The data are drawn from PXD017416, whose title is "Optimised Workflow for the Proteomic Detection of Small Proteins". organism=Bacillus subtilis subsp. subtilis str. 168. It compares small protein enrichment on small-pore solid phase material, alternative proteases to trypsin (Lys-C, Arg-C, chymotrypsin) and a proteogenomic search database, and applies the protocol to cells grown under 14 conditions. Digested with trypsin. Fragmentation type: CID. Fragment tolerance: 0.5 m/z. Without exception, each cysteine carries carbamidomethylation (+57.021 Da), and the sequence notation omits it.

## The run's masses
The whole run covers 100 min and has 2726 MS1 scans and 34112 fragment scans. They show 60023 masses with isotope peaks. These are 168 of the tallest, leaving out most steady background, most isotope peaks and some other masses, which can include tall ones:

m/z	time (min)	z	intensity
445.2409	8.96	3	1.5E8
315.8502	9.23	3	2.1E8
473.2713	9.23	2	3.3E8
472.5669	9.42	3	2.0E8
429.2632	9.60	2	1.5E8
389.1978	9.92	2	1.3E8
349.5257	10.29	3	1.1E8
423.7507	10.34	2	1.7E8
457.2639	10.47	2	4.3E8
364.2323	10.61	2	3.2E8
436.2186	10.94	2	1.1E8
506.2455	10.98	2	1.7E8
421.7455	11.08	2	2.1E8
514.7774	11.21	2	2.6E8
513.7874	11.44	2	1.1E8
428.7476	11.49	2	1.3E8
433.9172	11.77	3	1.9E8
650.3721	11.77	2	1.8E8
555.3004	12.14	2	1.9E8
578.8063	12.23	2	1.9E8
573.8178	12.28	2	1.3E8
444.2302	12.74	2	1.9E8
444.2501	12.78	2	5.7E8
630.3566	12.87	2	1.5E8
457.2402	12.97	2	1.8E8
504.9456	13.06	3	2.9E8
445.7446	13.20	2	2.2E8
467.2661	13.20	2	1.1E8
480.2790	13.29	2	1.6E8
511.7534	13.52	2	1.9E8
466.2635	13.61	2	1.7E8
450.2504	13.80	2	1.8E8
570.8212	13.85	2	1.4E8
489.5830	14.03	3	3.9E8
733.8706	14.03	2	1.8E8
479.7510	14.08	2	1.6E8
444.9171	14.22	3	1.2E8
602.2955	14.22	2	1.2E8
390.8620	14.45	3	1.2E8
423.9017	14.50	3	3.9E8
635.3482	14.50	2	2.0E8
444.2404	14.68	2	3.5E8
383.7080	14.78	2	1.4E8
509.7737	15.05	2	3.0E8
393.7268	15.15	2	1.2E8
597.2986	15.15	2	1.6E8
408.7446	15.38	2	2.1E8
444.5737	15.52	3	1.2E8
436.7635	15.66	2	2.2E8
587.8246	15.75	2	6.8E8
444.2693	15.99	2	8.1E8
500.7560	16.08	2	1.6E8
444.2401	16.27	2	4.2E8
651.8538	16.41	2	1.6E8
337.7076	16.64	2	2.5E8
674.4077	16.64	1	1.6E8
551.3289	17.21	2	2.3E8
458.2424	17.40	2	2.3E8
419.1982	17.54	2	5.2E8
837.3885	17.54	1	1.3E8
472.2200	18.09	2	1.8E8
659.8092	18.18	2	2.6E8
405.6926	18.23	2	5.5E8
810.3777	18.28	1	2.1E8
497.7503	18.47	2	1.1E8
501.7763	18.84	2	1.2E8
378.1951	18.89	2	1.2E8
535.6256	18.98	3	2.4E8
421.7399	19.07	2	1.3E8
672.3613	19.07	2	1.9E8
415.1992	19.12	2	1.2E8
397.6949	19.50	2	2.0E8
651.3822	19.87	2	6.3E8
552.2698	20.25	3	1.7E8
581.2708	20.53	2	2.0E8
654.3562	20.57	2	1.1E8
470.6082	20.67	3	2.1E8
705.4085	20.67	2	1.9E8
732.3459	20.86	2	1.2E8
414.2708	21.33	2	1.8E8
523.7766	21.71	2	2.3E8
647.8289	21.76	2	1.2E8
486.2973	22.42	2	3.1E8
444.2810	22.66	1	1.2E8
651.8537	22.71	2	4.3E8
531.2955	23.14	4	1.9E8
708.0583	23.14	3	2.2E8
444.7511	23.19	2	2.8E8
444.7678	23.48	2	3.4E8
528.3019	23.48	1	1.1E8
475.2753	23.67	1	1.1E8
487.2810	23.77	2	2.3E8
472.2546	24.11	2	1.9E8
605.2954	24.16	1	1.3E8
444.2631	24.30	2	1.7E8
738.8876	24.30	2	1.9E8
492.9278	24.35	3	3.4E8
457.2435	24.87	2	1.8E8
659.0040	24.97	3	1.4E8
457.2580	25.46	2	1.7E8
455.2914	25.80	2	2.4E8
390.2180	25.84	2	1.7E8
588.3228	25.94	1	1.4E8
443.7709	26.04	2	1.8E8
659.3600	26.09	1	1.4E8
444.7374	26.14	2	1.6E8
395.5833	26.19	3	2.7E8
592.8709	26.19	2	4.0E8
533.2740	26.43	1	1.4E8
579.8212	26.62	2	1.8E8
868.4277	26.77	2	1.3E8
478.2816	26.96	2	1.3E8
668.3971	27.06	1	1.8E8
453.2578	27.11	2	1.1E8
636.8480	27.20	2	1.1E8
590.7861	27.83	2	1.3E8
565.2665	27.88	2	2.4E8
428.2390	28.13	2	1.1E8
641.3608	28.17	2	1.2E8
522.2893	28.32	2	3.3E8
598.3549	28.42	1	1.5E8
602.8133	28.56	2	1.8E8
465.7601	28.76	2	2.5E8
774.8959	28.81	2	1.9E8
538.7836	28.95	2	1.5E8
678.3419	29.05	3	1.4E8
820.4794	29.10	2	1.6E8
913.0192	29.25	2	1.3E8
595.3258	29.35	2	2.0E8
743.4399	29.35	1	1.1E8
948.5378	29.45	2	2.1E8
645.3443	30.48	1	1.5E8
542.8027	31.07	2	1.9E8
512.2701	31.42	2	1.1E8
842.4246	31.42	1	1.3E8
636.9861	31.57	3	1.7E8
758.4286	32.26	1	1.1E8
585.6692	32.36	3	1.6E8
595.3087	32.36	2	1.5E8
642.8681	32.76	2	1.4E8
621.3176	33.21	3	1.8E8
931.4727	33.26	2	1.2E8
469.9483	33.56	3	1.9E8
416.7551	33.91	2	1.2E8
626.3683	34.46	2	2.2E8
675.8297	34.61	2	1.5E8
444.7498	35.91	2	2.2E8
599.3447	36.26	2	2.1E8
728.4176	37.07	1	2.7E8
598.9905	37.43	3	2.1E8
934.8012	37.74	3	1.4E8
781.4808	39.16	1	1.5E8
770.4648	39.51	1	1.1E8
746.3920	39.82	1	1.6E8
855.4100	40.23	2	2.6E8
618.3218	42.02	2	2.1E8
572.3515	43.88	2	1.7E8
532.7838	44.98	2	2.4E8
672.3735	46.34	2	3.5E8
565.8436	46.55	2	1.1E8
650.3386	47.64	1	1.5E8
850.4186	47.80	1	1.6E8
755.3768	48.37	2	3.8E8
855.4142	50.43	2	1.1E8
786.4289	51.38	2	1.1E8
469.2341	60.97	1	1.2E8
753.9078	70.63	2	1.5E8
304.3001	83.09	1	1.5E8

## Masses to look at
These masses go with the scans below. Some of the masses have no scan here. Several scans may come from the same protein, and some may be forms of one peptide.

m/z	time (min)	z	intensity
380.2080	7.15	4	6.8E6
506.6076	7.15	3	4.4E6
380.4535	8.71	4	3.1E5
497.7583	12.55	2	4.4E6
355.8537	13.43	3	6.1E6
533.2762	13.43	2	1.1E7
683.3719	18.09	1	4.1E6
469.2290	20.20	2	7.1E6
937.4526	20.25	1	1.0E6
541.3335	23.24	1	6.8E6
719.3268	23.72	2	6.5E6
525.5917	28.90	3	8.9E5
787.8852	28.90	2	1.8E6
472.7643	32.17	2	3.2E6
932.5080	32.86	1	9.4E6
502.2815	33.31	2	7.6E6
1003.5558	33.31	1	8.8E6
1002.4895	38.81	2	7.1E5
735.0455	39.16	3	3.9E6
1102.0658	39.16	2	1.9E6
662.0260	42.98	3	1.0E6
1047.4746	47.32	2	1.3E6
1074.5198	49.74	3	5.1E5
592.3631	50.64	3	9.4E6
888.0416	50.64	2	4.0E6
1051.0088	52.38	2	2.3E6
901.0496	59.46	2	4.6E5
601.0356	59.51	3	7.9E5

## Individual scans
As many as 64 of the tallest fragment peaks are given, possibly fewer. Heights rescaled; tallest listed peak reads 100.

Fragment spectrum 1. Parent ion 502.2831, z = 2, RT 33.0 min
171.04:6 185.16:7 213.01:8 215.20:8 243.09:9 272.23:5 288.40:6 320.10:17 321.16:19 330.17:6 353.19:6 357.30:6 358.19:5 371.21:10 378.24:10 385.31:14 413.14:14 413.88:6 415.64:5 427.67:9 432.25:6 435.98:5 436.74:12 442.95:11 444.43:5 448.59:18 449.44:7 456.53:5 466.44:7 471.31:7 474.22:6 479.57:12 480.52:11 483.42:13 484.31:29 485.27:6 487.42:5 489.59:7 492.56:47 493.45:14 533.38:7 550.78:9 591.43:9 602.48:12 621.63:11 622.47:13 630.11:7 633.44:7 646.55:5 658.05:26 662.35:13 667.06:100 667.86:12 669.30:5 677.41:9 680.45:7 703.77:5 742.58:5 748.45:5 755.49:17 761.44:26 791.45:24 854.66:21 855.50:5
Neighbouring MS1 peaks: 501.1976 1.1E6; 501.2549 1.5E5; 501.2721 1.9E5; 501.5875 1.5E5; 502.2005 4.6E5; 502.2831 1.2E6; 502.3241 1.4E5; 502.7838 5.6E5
Fragment matches: 185.16: a2, 213.01: b2, 413.14: b4, 474.22: y4-18, 591.43: y5, 662.35: y6, 755.49: b7, 791.45: y7, 854.66: b8, 855.50: b8 iso1
Best match: VLEAVSRVM
Chance of being right: 99%
From: Protein CcdB (ccdB, P45709)

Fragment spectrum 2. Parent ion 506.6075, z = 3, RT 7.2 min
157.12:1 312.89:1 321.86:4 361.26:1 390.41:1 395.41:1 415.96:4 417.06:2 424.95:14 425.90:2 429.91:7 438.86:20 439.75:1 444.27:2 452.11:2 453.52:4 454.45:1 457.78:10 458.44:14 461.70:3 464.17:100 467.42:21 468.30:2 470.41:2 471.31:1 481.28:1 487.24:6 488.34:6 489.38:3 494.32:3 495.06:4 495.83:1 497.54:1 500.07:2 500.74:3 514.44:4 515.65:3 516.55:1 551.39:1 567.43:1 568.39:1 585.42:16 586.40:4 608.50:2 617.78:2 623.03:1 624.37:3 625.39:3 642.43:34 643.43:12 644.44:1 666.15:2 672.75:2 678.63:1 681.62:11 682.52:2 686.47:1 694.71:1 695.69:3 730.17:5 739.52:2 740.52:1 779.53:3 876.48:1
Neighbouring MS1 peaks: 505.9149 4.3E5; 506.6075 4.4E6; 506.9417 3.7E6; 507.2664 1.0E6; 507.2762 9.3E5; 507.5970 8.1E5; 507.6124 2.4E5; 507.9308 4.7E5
Fragment matches: 438.86: y8^2 or b8^2, 458.44: b9-18^2 or y9-18^2, 467.42: b9^2 or y9^2, 585.42: y5 or b5, 608.50: b12^2, 642.43: y6 or b6, 681.62: y13^2, 779.53: y7
Best match: RPYAPGPHGPGQRK
Chance of being right: 99%
From: Small ribosomal subunit protein uS4 (rpsD, P21466)

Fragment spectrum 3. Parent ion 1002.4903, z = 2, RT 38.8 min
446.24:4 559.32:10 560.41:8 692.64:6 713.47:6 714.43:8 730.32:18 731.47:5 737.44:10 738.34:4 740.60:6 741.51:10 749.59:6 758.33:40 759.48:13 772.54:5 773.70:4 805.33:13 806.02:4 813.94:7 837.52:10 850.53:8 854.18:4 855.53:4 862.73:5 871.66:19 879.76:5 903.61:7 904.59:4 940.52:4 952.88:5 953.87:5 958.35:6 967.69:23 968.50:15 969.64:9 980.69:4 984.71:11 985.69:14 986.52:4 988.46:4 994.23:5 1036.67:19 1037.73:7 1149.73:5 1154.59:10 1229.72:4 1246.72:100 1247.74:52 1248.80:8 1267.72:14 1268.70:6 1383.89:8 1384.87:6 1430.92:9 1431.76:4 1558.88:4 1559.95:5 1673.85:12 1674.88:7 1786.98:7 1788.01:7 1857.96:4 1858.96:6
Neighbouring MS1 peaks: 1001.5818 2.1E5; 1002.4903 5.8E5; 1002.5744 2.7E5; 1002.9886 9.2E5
Fragment matches: 446.24: y4, 692.64: y12^2, 730.32: a6, 737.44: y6, 738.34: y6 iso1, 749.59: y13^2, 758.33: b6, 759.48: b6 iso1, 813.94: y14^2, 837.52: b7-18 or b14^2, 850.53: y7, 855.53: b7, 871.66: y15^2, 940.52: a8, 1036.67: y9, 1037.73: y9 iso1, 1149.73: y10, 1154.59: b10, 1229.72: y11-17, 1246.72: y11, 1247.74: y11 iso1, 1267.72: b11, 1268.70: b11 iso1, 1383.89: y12, 1384.87: y12 iso1, 1430.92: b12, 1431.76: b12 iso1, 1558.88: b13, 1559.95: b13 iso1, 1673.85: b14, 1674.88: b14 iso1, 1786.98: b15, 1788.01: b15 iso1, 1857.96: b16
Best match: VYDENHPIGEIYQDIAK
Chance of being right: 99%
From: Iron-sulfur cluster carrier protein (salA, P50863)

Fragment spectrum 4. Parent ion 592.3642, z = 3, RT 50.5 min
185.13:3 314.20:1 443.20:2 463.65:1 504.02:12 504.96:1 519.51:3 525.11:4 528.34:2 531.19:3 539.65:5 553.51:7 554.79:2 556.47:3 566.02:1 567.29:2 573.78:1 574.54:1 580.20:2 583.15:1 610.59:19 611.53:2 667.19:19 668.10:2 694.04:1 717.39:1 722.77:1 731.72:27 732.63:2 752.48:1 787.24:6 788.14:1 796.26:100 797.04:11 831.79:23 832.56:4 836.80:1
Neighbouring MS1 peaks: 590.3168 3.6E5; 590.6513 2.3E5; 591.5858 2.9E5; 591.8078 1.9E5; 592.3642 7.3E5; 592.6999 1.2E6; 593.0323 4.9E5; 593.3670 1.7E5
Fragment matches: 185.13: b2, 504.02: y9^2, 531.19: y14^3, 553.51: y10^2, 554.79: y15^3, 556.47: b5, 610.59: y11^2, 667.19: y12^2, 731.72: y13^2, 796.26: y14^2, 831.79: y15^2
Best match: LAEELNVPLLGRIPLK
Chance of being right: 99%
From: Iron-sulfur cluster carrier protein (salA, P50863)

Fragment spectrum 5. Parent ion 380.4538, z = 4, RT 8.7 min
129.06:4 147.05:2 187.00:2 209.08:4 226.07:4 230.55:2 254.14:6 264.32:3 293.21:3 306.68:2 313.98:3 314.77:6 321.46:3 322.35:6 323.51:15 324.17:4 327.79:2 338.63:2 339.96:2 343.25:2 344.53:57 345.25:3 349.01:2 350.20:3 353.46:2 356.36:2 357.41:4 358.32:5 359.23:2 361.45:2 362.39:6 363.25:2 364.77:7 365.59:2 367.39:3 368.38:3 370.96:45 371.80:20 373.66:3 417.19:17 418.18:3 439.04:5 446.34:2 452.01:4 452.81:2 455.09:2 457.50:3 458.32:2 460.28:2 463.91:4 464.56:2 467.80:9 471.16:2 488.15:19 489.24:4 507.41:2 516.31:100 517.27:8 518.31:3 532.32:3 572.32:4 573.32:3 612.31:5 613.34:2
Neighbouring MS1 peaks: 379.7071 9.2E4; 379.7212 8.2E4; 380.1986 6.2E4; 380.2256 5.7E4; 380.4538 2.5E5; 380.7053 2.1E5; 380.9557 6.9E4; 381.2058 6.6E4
Fragment matches: 147.05: y1, 254.14: b2, 344.53: b10^3 or y10^3, 417.19: b3, 418.18: b3 iso1, 488.15: b4, 516.31: y10^2
Best match: RPYAPGPHGPGQ[Deamidated]RK
Chance of being right: 80%
Lower-ranked matches: RPYAPGPHGPGQR[Deamidated]K, probability 15%
From: Small ribosomal subunit protein uS4 (rpsD, P21466)

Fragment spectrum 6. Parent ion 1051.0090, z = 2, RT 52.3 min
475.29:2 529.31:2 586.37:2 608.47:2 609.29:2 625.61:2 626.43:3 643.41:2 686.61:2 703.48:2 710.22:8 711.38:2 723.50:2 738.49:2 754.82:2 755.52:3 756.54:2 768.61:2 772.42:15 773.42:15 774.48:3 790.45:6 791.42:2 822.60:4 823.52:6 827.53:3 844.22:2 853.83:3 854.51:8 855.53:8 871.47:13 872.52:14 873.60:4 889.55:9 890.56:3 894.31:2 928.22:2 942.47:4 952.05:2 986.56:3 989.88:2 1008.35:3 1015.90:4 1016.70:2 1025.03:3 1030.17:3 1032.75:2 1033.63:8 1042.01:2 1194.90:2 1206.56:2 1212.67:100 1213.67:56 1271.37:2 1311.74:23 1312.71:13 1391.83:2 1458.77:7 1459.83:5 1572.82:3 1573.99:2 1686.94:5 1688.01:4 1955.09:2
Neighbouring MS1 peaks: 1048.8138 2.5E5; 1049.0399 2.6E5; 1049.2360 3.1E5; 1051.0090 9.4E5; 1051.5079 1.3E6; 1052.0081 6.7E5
Fragment matches: 529.31: b5, 626.43: b6-17, 643.41: b6, 772.42: b7-18, 790.45: b7, 791.42: b7 iso1, 823.52: y7, 871.47: b8-18, 872.52: b8-17, 873.60: b8-17 iso1, 889.55: b8, 890.56: b8 iso1, 1042.01: p-18^2, 1212.67: y10, 1213.67: y10 iso1, 1311.74: y11, 1312.71: y11 iso1, 1391.83: b12, 1458.77: y12, 1459.83: y12 iso1, 1572.82: y13, 1573.99: y13 iso1, 1686.94: y14, 1688.01: y14 iso1
Best match: SVEVNNFVPEYLTFDAEK
Chance of being right: 99%
From: Small ribosomal subunit protein uS4 (rpsD, P21466)

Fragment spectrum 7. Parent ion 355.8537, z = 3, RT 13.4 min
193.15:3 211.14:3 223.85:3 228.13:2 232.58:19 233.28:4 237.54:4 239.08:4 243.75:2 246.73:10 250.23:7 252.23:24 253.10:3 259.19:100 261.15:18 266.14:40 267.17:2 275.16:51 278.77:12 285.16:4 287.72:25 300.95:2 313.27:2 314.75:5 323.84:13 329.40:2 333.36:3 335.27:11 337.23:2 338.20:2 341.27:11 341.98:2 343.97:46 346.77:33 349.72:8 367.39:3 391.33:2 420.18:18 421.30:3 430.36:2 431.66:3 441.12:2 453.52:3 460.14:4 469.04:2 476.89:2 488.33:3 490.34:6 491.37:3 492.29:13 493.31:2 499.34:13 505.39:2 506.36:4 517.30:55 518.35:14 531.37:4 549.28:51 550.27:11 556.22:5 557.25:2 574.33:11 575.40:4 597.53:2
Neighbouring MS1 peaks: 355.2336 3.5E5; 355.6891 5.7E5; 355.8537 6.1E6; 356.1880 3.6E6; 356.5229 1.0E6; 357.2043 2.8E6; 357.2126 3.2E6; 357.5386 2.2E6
Fragment matches: 228.13: b2, 246.73: b4^2, 259.19: y4^2, 266.14: b5-18^2, 275.16: b5^2, 278.77: y5-18^2, 287.72: y5^2, 323.84: b6^2, 338.20: y6^2, 391.33: b3, 420.18: y3 or y7^2, 492.29: b4, 493.31: b4 iso1, 499.34: y4-18, 517.30: y4, 518.35: y4 iso1, 549.28: b5, 550.27: b5 iso1, 574.33: y5, 575.40: y5 iso1
Best match: ARYTGPSWK
Chance of being right: 99%
From: Small ribosomal subunit protein uS4 (rpsD, P21466)

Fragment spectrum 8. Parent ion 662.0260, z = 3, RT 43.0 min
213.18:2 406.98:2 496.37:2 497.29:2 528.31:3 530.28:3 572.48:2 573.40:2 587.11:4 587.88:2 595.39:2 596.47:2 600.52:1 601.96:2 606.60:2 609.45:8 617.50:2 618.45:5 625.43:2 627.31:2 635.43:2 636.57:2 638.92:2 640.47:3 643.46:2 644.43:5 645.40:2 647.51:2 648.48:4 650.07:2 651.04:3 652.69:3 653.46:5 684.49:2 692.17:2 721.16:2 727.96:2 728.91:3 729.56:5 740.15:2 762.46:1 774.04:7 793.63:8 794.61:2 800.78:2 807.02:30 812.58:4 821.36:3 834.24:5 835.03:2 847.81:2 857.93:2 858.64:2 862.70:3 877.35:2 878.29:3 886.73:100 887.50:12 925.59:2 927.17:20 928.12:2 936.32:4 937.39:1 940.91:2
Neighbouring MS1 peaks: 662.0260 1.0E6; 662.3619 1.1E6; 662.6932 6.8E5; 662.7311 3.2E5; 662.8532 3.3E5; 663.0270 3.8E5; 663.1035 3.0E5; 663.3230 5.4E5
Fragment matches: 213.18: b2, 528.31: y5, 650.07: y11^2, 651.04: b11^2, 684.49: y6, 728.91: b12^2, 793.63: y13^2, 812.58: y7, 862.70: b15^2, 886.73: y15^2, 927.17: b16^2 or y16-18^2
Best match: LVGEMREPFLQRPLGEL
Chance of being right: 99%
From: Iron-sulfur cluster carrier protein (salA, P50863)

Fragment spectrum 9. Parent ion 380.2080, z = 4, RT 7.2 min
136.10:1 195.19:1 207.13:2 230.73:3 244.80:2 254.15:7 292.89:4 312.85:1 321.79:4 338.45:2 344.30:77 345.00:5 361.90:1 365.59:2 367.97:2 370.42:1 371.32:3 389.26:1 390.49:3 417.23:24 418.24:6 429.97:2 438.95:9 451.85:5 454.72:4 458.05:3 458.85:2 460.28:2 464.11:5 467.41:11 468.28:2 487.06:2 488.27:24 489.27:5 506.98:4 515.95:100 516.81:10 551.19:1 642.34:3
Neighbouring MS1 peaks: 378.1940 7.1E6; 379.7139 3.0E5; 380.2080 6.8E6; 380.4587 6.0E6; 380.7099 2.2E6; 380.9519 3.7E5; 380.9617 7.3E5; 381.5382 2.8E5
Fragment matches: 254.15: b2, 344.30: y10^3 or b10^3, 417.23: b3, 418.24: b3 iso1, 438.95: y8^2 or b8^2, 460.28: a4, 467.41: y9^2 or b9^2, 488.27: y4 or b4, 515.95: y10^2 or b10^2
Best match: RPYAPGPHGPGQRK
Chance of being right: 99%
From: Small ribosomal subunit protein uS4 (rpsD, P21466)

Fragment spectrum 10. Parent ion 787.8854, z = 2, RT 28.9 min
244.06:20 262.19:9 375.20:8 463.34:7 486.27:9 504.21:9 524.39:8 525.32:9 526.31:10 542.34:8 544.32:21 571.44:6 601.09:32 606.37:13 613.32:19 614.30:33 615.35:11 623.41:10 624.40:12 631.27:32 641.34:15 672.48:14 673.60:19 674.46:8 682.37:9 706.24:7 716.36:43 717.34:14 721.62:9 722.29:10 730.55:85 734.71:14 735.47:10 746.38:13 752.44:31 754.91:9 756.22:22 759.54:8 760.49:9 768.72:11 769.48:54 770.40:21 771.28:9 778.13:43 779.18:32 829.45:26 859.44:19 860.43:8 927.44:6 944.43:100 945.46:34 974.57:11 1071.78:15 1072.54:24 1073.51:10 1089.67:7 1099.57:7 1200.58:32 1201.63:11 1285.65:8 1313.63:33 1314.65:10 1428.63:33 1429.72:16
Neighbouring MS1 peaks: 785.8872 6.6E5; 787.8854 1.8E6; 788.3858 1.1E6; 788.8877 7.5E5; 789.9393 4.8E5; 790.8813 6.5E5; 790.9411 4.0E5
Fragment matches: 244.06: y2-18, 262.19: y2, 375.20: y3, 486.27: b4, 613.32: y5-18, 614.30: y5-17 or y10-18^2, 623.41: y10^2, 631.27: y5, 716.36: b6, 717.34: b6 iso1, 730.55: y12^2, 746.38: y6, 829.45: b7, 859.44: y7, 860.43: y7 iso1, 927.44: b8-17, 944.43: b8, 945.46: b8 iso1, 974.57: y8, 1072.54: b9, 1073.51: b9 iso1, 1089.67: y9, 1200.58: b10, 1201.63: b10 iso1, 1285.65: a11, 1313.63: b11, 1314.65: b11 iso1, 1428.63: b12, 1429.72: b12 iso1
Best match: DLTRDDLDQQIDK
Chance of being right: 99%
From: Uncharacterized lipoprotein YkyA (ykyA, P21884)

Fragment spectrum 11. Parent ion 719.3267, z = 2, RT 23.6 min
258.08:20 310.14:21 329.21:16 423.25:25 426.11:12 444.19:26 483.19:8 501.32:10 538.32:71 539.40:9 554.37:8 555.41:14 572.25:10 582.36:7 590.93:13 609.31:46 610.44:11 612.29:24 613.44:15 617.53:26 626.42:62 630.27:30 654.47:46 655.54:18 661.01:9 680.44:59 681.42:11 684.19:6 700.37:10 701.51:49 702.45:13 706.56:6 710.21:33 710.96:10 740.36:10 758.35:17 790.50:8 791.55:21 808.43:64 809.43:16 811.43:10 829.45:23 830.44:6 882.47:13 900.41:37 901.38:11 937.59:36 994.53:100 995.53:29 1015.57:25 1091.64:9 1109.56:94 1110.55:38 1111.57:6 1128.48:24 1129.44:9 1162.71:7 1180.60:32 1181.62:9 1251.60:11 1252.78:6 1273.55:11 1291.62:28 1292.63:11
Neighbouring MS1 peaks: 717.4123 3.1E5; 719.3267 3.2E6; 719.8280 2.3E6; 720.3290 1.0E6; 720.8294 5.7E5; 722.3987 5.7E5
Fragment matches: 258.08: b3, 310.14: y2, 329.21: b4, 423.25: y3, 426.11: b5-18, 444.19: b5, 483.19: b6-18, 501.32: b6, 538.32: y4, 539.40: y4 iso1, 555.41: y10^2, 590.93: y11^2, 609.31: y5, 610.44: y5 iso1, 612.29: b7-18, 626.42: y12^2, 630.27: b7, 680.44: y6, 681.42: y6 iso1, 710.21: p-18^2, 740.36: b8-18, 758.35: b8, 790.50: y7-18, 808.43: y7, 809.43: y7 iso1, 811.43: b9-18, 829.45: b9, 830.44: b9 iso1, 882.47: b10-18, 900.41: b10, 901.38: b10 iso1, 937.59: y8, 994.53: y9, 995.53: y9 iso1, 1015.57: b11, 1109.56: y10, 1110.55: y10 iso1, 1128.48: b12, 1129.44: b12 iso1, 1162.71: y11-18, 1180.60: y11, 1181.62: y11 iso1, 1251.60: y12, 1252.78: y12 iso1, 1273.55: b13-18, 1291.62: b13, 1292.63: b13 iso1
Best match: GEAADGEQAADLYK
Chance of being right: 99%
From: Protein CcdB (ccdB, P45709)

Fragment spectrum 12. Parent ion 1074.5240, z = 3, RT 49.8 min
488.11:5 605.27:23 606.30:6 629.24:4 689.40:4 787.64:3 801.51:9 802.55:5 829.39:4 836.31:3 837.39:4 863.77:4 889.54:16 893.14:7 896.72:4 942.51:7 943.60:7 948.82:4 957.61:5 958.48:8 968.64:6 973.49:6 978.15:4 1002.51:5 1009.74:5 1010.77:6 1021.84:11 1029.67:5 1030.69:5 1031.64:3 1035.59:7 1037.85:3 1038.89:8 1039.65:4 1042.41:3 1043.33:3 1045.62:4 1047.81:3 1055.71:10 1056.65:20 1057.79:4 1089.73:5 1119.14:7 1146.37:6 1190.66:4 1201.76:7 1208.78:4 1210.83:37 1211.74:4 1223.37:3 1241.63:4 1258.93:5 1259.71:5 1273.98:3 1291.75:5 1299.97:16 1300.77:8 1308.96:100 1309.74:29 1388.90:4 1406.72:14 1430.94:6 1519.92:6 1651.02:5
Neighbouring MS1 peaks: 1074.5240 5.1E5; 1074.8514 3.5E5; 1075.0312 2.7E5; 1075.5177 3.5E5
Fragment matches: 605.27: y6, 606.30: y6 iso1, 801.51: y8, 802.55: y8 iso1, 893.14: b16^2, 957.61: b17^2, 1210.83: b22^2, 1299.97: b24-18^2 or b24-17^2, 1308.96: b24^2, 1430.94: b26^2
Best match: ERYEQPHAGGLFSAQLETGGYQPVPFAGDV picked at isotope +1
Chance of being right: 90%
From: Putative sugar lactone lactonase YvrE (yvrE, O34940)

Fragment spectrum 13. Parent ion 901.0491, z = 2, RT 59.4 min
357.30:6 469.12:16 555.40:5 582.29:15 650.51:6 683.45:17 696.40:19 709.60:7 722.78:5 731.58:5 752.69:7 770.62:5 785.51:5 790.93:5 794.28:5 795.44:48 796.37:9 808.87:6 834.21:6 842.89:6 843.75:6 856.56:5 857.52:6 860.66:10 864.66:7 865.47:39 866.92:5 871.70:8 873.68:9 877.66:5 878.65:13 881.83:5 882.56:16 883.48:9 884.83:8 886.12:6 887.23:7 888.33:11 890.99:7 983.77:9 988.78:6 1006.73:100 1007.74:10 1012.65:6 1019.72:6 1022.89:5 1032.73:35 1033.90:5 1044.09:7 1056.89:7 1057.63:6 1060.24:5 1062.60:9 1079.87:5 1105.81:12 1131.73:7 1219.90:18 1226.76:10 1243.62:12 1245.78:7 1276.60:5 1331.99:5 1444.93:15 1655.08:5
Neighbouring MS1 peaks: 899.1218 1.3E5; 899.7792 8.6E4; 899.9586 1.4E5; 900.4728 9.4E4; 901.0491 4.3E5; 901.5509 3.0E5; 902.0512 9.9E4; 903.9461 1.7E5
Fragment matches: 357.30: y3, 469.12: b4, 582.29: b5, 683.45: y6, 696.40: b6, 731.58: y13^2, 795.44: b7, 796.37: b7 iso1, 1006.73: y9, 1007.74: y9 iso1, 1105.81: y10, 1219.90: y11, 1444.93: b13 or y13-17, 1655.08: b15
Best match: [Delta:H(2)C(2)]-LAEELNVPLLGRIPLK
Chance of being right: 85%
Lower-ranked matches: another sequence or form, probability 15%
From: Iron-sulfur cluster carrier protein (salA, P50863)

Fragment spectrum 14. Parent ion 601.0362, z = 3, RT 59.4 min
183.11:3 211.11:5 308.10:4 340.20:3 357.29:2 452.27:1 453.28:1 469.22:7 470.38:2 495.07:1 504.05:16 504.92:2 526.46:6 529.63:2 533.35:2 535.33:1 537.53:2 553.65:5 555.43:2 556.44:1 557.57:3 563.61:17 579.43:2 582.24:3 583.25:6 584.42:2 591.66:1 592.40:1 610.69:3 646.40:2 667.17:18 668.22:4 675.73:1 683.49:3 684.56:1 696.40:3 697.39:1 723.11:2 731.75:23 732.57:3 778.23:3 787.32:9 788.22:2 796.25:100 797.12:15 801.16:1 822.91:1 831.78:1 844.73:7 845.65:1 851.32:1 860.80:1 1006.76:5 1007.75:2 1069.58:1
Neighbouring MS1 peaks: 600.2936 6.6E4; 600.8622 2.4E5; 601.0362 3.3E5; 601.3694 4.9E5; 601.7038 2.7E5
Same neutral mass as scan 13, at another charge and at about the same time. Shared peaks include scan 13's b4, b5, b6, y3, y6, y9 and y13^2.
Fragment matches: 183.11: a2, 211.11: b2, 357.29: y3, 469.22: b4, 504.05: y9^2, 553.65: y10^2, 582.24: b5, 610.69: y11^2, 667.17: y12^2, 683.49: y6, 684.56: y6 iso1, 696.40: b6, 697.39: b6 iso1, 731.75: y13^2, 787.32: y14-18^2 or y14-17^2, 796.25: y14^2, 1006.76: y9, 1007.75: y9 iso1
Best match: [Delta:H(2)C(2)]-LAEELNVPLLGRIPLK
Chance of being right: 85%
Lower-ranked matches: another sequence or form, probability 15%
From: Iron-sulfur cluster carrier protein (salA, P50863)

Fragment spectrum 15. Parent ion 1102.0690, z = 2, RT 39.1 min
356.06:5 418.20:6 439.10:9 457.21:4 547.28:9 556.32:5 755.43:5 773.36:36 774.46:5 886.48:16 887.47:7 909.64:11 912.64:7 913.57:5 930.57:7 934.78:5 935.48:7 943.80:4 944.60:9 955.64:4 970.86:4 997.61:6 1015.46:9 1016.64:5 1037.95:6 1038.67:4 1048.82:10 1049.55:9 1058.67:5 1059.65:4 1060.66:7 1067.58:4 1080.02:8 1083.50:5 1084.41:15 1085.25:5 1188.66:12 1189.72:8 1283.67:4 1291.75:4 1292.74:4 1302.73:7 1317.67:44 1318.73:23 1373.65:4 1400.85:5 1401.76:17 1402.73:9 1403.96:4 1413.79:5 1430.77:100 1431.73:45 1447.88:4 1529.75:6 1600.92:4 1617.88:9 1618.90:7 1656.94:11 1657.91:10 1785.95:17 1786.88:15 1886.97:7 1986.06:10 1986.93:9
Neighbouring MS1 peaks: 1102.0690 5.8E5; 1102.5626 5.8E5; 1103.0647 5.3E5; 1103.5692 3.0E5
Fragment matches: 418.20: y4, 547.28: y5, 755.43: y7-18, 773.36: y7, 774.46: y7 iso1, 886.48: y8, 887.47: y8 iso1, 909.64: y16^2, 912.64: b10, 997.61: y9-18, 1015.46: y9, 1016.64: y9 iso1, 1188.66: b12, 1189.72: b12 iso1, 1291.75: y11, 1292.74: y11 iso1, 1317.67: b13, 1318.73: b13 iso1, 1413.79: b14-17, 1430.77: b14, 1431.73: b14 iso1, 1447.88: y12, 1600.92: y14-17, 1617.88: y14, 1618.90: y14 iso1, 1656.94: b16, 1657.91: b16 iso1, 1785.95: b17, 1786.88: b17 iso1, 1886.97: b18, 1986.06: b19, 1986.93: b19 iso1
Best match: GAGAETVGLRFEELPEETVAK
Chance of being right: 99%
From: Iron-sulfur cluster carrier protein (salA, P50863)

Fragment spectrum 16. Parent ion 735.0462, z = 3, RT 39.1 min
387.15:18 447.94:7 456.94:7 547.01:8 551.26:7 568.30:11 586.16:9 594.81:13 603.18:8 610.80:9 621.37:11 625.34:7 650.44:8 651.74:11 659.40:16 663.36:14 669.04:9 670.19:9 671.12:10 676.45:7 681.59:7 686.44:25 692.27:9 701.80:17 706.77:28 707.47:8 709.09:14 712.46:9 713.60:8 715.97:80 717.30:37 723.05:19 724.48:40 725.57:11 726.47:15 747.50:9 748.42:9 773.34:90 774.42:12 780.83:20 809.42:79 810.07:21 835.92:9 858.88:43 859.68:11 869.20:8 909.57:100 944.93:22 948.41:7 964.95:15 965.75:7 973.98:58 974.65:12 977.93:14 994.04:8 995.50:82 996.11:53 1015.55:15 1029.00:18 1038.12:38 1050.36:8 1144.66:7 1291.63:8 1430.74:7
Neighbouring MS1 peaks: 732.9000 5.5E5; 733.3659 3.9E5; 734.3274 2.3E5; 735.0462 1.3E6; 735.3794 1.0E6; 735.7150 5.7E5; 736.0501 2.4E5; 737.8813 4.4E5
The same neutral mass as scan 15, in a different charge state and at about the same time. Shared peaks include that scan's b14, y7, y9, y11 and y16^2.
Fragment matches: 387.15: y7^2, 447.94: b10-18^2, 456.94: b10^2, 568.30: b7-18, 594.81: b12^2, 625.34: b8-18, 650.44: b13-18^2, 659.40: b13^2 or y6-17, 676.45: y6, 715.97: b14^2, 724.48: y12^2, 773.34: y7, 774.42: y7 iso1, 780.83: y13^2, 809.42: y14^2, 858.88: y15^2, 909.57: y16^2, 973.98: y17^2, 1015.55: y9, 1029.00: b20^2 or y19-18^2, 1038.12: y19^2, 1144.66: y10, 1291.63: y11, 1430.74: b14
Best match: GAGAETVGLRFEELPEETVAK
Chance of being right: 99%
From: Iron-sulfur cluster carrier protein (salA, P50863)

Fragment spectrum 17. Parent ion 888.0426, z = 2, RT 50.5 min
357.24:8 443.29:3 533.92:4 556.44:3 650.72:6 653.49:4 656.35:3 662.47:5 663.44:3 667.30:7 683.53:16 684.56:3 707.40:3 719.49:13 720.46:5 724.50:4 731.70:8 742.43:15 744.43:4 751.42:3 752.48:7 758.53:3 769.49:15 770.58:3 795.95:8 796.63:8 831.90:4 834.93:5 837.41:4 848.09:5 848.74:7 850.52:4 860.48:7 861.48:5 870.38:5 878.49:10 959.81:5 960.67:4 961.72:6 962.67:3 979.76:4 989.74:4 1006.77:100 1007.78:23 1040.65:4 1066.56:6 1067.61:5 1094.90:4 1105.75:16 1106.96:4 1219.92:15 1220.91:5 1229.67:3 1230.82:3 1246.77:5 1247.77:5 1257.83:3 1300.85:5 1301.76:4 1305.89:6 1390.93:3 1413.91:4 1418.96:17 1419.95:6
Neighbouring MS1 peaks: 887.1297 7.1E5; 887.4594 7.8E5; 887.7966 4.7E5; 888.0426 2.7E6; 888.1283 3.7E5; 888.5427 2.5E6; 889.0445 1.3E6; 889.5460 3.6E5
Compared with scan 13, this peptide measures about 26.01 Da lighter. The peaks in common include that scan's y3, y6, y9, y10 and y11. Moved by the same mass: that scan's b4 to 443.29, b5 to 556.44, b7 to 769.49.
Fragment matches: 357.24: y3, 443.29: b4, 556.44: b5, 683.53: y6, 684.56: y6 iso1, 751.42: b7-18, 752.48: b7-17, 769.49: b7, 770.58: b7 iso1, 796.63: y7, 979.76: b9, 989.74: y9-17, 1006.77: y9, 1007.78: y9 iso1, 1105.75: y10, 1219.92: y11, 1220.91: y11 iso1, 1305.89: b12, 1390.93: a13, 1418.96: b13, 1419.95: b13 iso1
Best match: LAEELNVPLLGRIPLK
Chance of being right: 99%
From: Iron-sulfur cluster carrier protein (salA, P50863)

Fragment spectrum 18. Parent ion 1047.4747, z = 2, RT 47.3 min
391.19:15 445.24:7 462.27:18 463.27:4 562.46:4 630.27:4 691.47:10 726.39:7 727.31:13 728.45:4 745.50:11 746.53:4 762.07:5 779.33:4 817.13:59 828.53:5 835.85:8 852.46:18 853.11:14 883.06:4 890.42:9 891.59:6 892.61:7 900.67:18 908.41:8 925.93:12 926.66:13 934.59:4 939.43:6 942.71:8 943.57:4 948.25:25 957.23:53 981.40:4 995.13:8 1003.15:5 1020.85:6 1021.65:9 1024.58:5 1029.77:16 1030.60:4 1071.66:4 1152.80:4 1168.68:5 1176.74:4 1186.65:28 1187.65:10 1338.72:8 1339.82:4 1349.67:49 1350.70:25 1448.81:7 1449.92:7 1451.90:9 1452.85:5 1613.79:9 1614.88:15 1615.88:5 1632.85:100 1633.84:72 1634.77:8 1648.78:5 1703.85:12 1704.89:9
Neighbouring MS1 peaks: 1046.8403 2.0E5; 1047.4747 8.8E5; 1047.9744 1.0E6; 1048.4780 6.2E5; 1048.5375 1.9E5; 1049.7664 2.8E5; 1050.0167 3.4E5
Fragment matches: 391.19: b3, 445.24: b4-17, 462.27: b4, 691.47: y6, 727.31: b7-18, 745.50: b7, 746.53: b7 iso1, 817.13: y14^2, 828.53: y7, 852.46: y15^2, 890.42: b8-18, 900.67: b16^2, 908.41: b8, 925.93: y16^2, 942.71: y8, 943.57: y8 iso1, 957.23: b17^2, 1071.66: y9, 1168.68: y10-18, 1186.65: y10, 1187.65: y10 iso1, 1349.67: y11, 1350.70: y11 iso1, 1448.81: y12, 1449.92: y12 iso1, 1613.79: b14, 1614.88: y14-18, 1632.85: y14, 1633.84: y14 iso1, 1703.85: y15, 1704.89: y15 iso1
Best match: DQFAPSVYDENHPIGEIY
Chance of being right: 99%
From: Iron-sulfur cluster carrier protein (salA, P50863)

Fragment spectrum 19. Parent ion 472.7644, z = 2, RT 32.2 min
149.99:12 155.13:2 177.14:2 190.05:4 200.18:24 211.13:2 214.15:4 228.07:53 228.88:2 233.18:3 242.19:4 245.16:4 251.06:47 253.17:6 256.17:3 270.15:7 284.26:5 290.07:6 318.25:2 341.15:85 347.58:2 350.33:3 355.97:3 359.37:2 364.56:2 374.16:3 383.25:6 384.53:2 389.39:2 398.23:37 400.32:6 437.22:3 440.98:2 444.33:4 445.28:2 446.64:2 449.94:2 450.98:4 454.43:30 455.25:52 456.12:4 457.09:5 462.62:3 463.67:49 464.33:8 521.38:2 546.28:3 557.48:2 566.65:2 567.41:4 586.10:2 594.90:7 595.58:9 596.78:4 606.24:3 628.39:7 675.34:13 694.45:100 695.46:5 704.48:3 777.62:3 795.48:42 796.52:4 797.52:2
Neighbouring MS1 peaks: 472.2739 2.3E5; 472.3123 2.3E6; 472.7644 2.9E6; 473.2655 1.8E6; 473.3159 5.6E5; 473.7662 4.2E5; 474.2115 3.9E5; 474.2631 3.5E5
Fragment matches: 149.99: y1, 242.19: a2, 251.06: y2, 253.17: b2-17, 270.15: b2, 398.23: b7^2, 463.67: p-18^2, 675.34: y6, 694.45: b6, 695.46: b6 iso1, 795.48: b7, 796.52: b7 iso1
Best match: LRPDLVTM
Chance of being right: 98%
From: Protein CcdB (ccdB, P45709)

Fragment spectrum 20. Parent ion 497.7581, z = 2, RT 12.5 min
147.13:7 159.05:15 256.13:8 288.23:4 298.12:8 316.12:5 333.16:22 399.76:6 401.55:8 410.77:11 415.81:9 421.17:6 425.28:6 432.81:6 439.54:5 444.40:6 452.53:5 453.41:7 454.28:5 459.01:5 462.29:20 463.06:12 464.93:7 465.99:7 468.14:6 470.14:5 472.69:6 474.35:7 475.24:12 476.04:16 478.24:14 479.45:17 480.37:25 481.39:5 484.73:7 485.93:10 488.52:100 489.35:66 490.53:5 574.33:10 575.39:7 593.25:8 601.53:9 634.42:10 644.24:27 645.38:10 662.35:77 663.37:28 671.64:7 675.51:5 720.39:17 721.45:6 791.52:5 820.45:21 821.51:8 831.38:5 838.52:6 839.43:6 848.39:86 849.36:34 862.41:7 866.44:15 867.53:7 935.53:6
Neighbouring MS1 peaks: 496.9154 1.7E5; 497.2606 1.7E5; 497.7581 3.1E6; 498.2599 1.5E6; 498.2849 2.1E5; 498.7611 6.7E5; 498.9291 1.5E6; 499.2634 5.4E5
Compared with scan 7, the neutral mass is about 71.04 Da lighter. The peaks in common include that scan's y5. Moved by the same mass: scan 7's b4 to 421.17 (b3 here), b5 to 478.24 (b4 here).
Fragment matches: 147.13: y1, 159.05: W immonium, 316.12: y2-17, 333.16: y2, 410.77: y7-18^2, 421.17: b3, 478.24: b4, 488.52: p-18^2, 574.33: y5, 644.24: b6-18, 645.38: b6-18 iso1, 662.35: b6, 663.37: b6 iso1, 820.45: a7 or y7-18, 831.38: b7-17, 838.52: y7, 848.39: b7, 849.36: b7 iso1
Best match: RYTGPSWK
Chance of being right: 99%
From: Small ribosomal subunit protein uS4 (rpsD, P21466)

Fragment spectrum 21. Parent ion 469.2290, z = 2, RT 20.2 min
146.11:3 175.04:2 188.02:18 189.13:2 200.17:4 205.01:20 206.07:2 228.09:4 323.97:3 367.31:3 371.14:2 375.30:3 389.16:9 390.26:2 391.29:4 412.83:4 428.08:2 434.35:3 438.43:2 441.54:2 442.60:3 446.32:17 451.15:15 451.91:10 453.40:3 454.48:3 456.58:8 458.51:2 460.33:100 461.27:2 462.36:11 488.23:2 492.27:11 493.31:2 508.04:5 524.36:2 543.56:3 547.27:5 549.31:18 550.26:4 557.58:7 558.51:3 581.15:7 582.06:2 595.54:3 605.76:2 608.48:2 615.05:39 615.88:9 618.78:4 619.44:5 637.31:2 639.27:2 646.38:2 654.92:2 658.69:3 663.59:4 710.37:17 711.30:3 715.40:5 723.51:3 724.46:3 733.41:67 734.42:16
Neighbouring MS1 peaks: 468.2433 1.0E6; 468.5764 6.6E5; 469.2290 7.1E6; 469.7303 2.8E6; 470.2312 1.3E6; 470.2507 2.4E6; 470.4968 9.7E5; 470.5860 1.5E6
Relative to scan 7, the neutral mass is about 128.10 Da lighter. The peaks in common include that scan's b2, b3, b4 and b5. Shifted by that mass: that scan's y4 to 389.16 (y3 here), y5 to 446.32 (y4 here).
Fragment matches: 200.17: a2, 205.01: y1, 228.09: b2, 389.16: y3, 390.26: y3 iso1, 391.29: b3, 446.32: y4, 460.33: p-18^2, 492.27: b4, 493.31: b4 iso1, 547.27: y5, 549.31: b5, 550.26: b5 iso1, 646.38: b6, 710.37: y6, 711.30: y6 iso1, 715.40: b7-18, 733.41: b7, 734.42: b7 iso1
Best match: ARYTGPSW
Chance of being right: 99%
From: Small ribosomal subunit protein uS4 (rpsD, P21466)

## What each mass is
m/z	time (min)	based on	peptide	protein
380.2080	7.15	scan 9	RPYAPGPHGPGQRK	rpsD
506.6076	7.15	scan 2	RPYAPGPHGPGQRK	rpsD
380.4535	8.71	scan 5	RPYAPGPHGPGQ[Deamidated]RK (site uncertain)	rpsD
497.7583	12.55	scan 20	RYTGPSWK	rpsD
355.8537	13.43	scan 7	ARYTGPSWK	rpsD
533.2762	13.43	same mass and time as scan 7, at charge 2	ARYTGPSWK	rpsD
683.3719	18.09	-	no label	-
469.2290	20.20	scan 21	ARYTGPSW	rpsD
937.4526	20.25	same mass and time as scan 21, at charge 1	ARYTGPSW	rpsD
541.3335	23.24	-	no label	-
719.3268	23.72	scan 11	GEAADGEQAADLYK	ccdB
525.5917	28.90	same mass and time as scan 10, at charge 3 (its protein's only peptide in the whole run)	DLTRDDLDQQIDK	ykyA (rests on one peptide)
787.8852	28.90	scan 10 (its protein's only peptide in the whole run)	DLTRDDLDQQIDK	ykyA (rests on one peptide)
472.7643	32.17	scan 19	LRPDLVTM	ccdB
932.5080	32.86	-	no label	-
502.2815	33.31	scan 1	VLEAVSRVM	ccdB
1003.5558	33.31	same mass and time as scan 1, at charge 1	VLEAVSRVM	ccdB
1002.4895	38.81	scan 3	VYDENHPIGEIYQDIAK	salA
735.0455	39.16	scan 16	GAGAETVGLRFEELPEETVAK	salA
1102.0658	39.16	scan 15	GAGAETVGLRFEELPEETVAK	salA
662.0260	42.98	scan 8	LVGEMREPFLQRPLGEL	salA
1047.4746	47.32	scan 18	DQFAPSVYDENHPIGEIY	salA
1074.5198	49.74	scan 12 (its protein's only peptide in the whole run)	ERYEQPHAGGLFSAQLETGGYQPVPFAGDV picked at isotope +1	yvrE (rests on one peptide)
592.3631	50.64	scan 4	LAEELNVPLLGRIPLK	salA
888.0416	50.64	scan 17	LAEELNVPLLGRIPLK	salA
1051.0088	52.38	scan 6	SVEVNNFVPEYLTFDAEK	rpsD
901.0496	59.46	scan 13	[Delta:H(2)C(2)]-LAEELNVPLLGRIPLK	salA
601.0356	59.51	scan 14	[Delta:H(2)C(2)]-LAEELNVPLLGRIPLK	salA

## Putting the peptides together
- Scans 1, 11 and 19: 3 peptides of Protein CcdB (ccdB, P45709). These scans cover residues 30-43, 45-52 and 110-118 of its 120 residues.
- Scans 2, 5, 6, 7, 9, 20 and 21: 5 peptides of Small ribosomal subunit protein uS4 (rpsD, P21466). These scans cover residues 2-10, 29-42 and 154-171 of its 200 residues.
- Scans 3, 4, 8, 13, 14, 15, 16, 17 and 18: 5 peptides of Iron-sulfur cluster carrier protein (salA, P50863). These scans cover residues 10-26, 68-88, 298-313 and 320-342 of its 352 residues.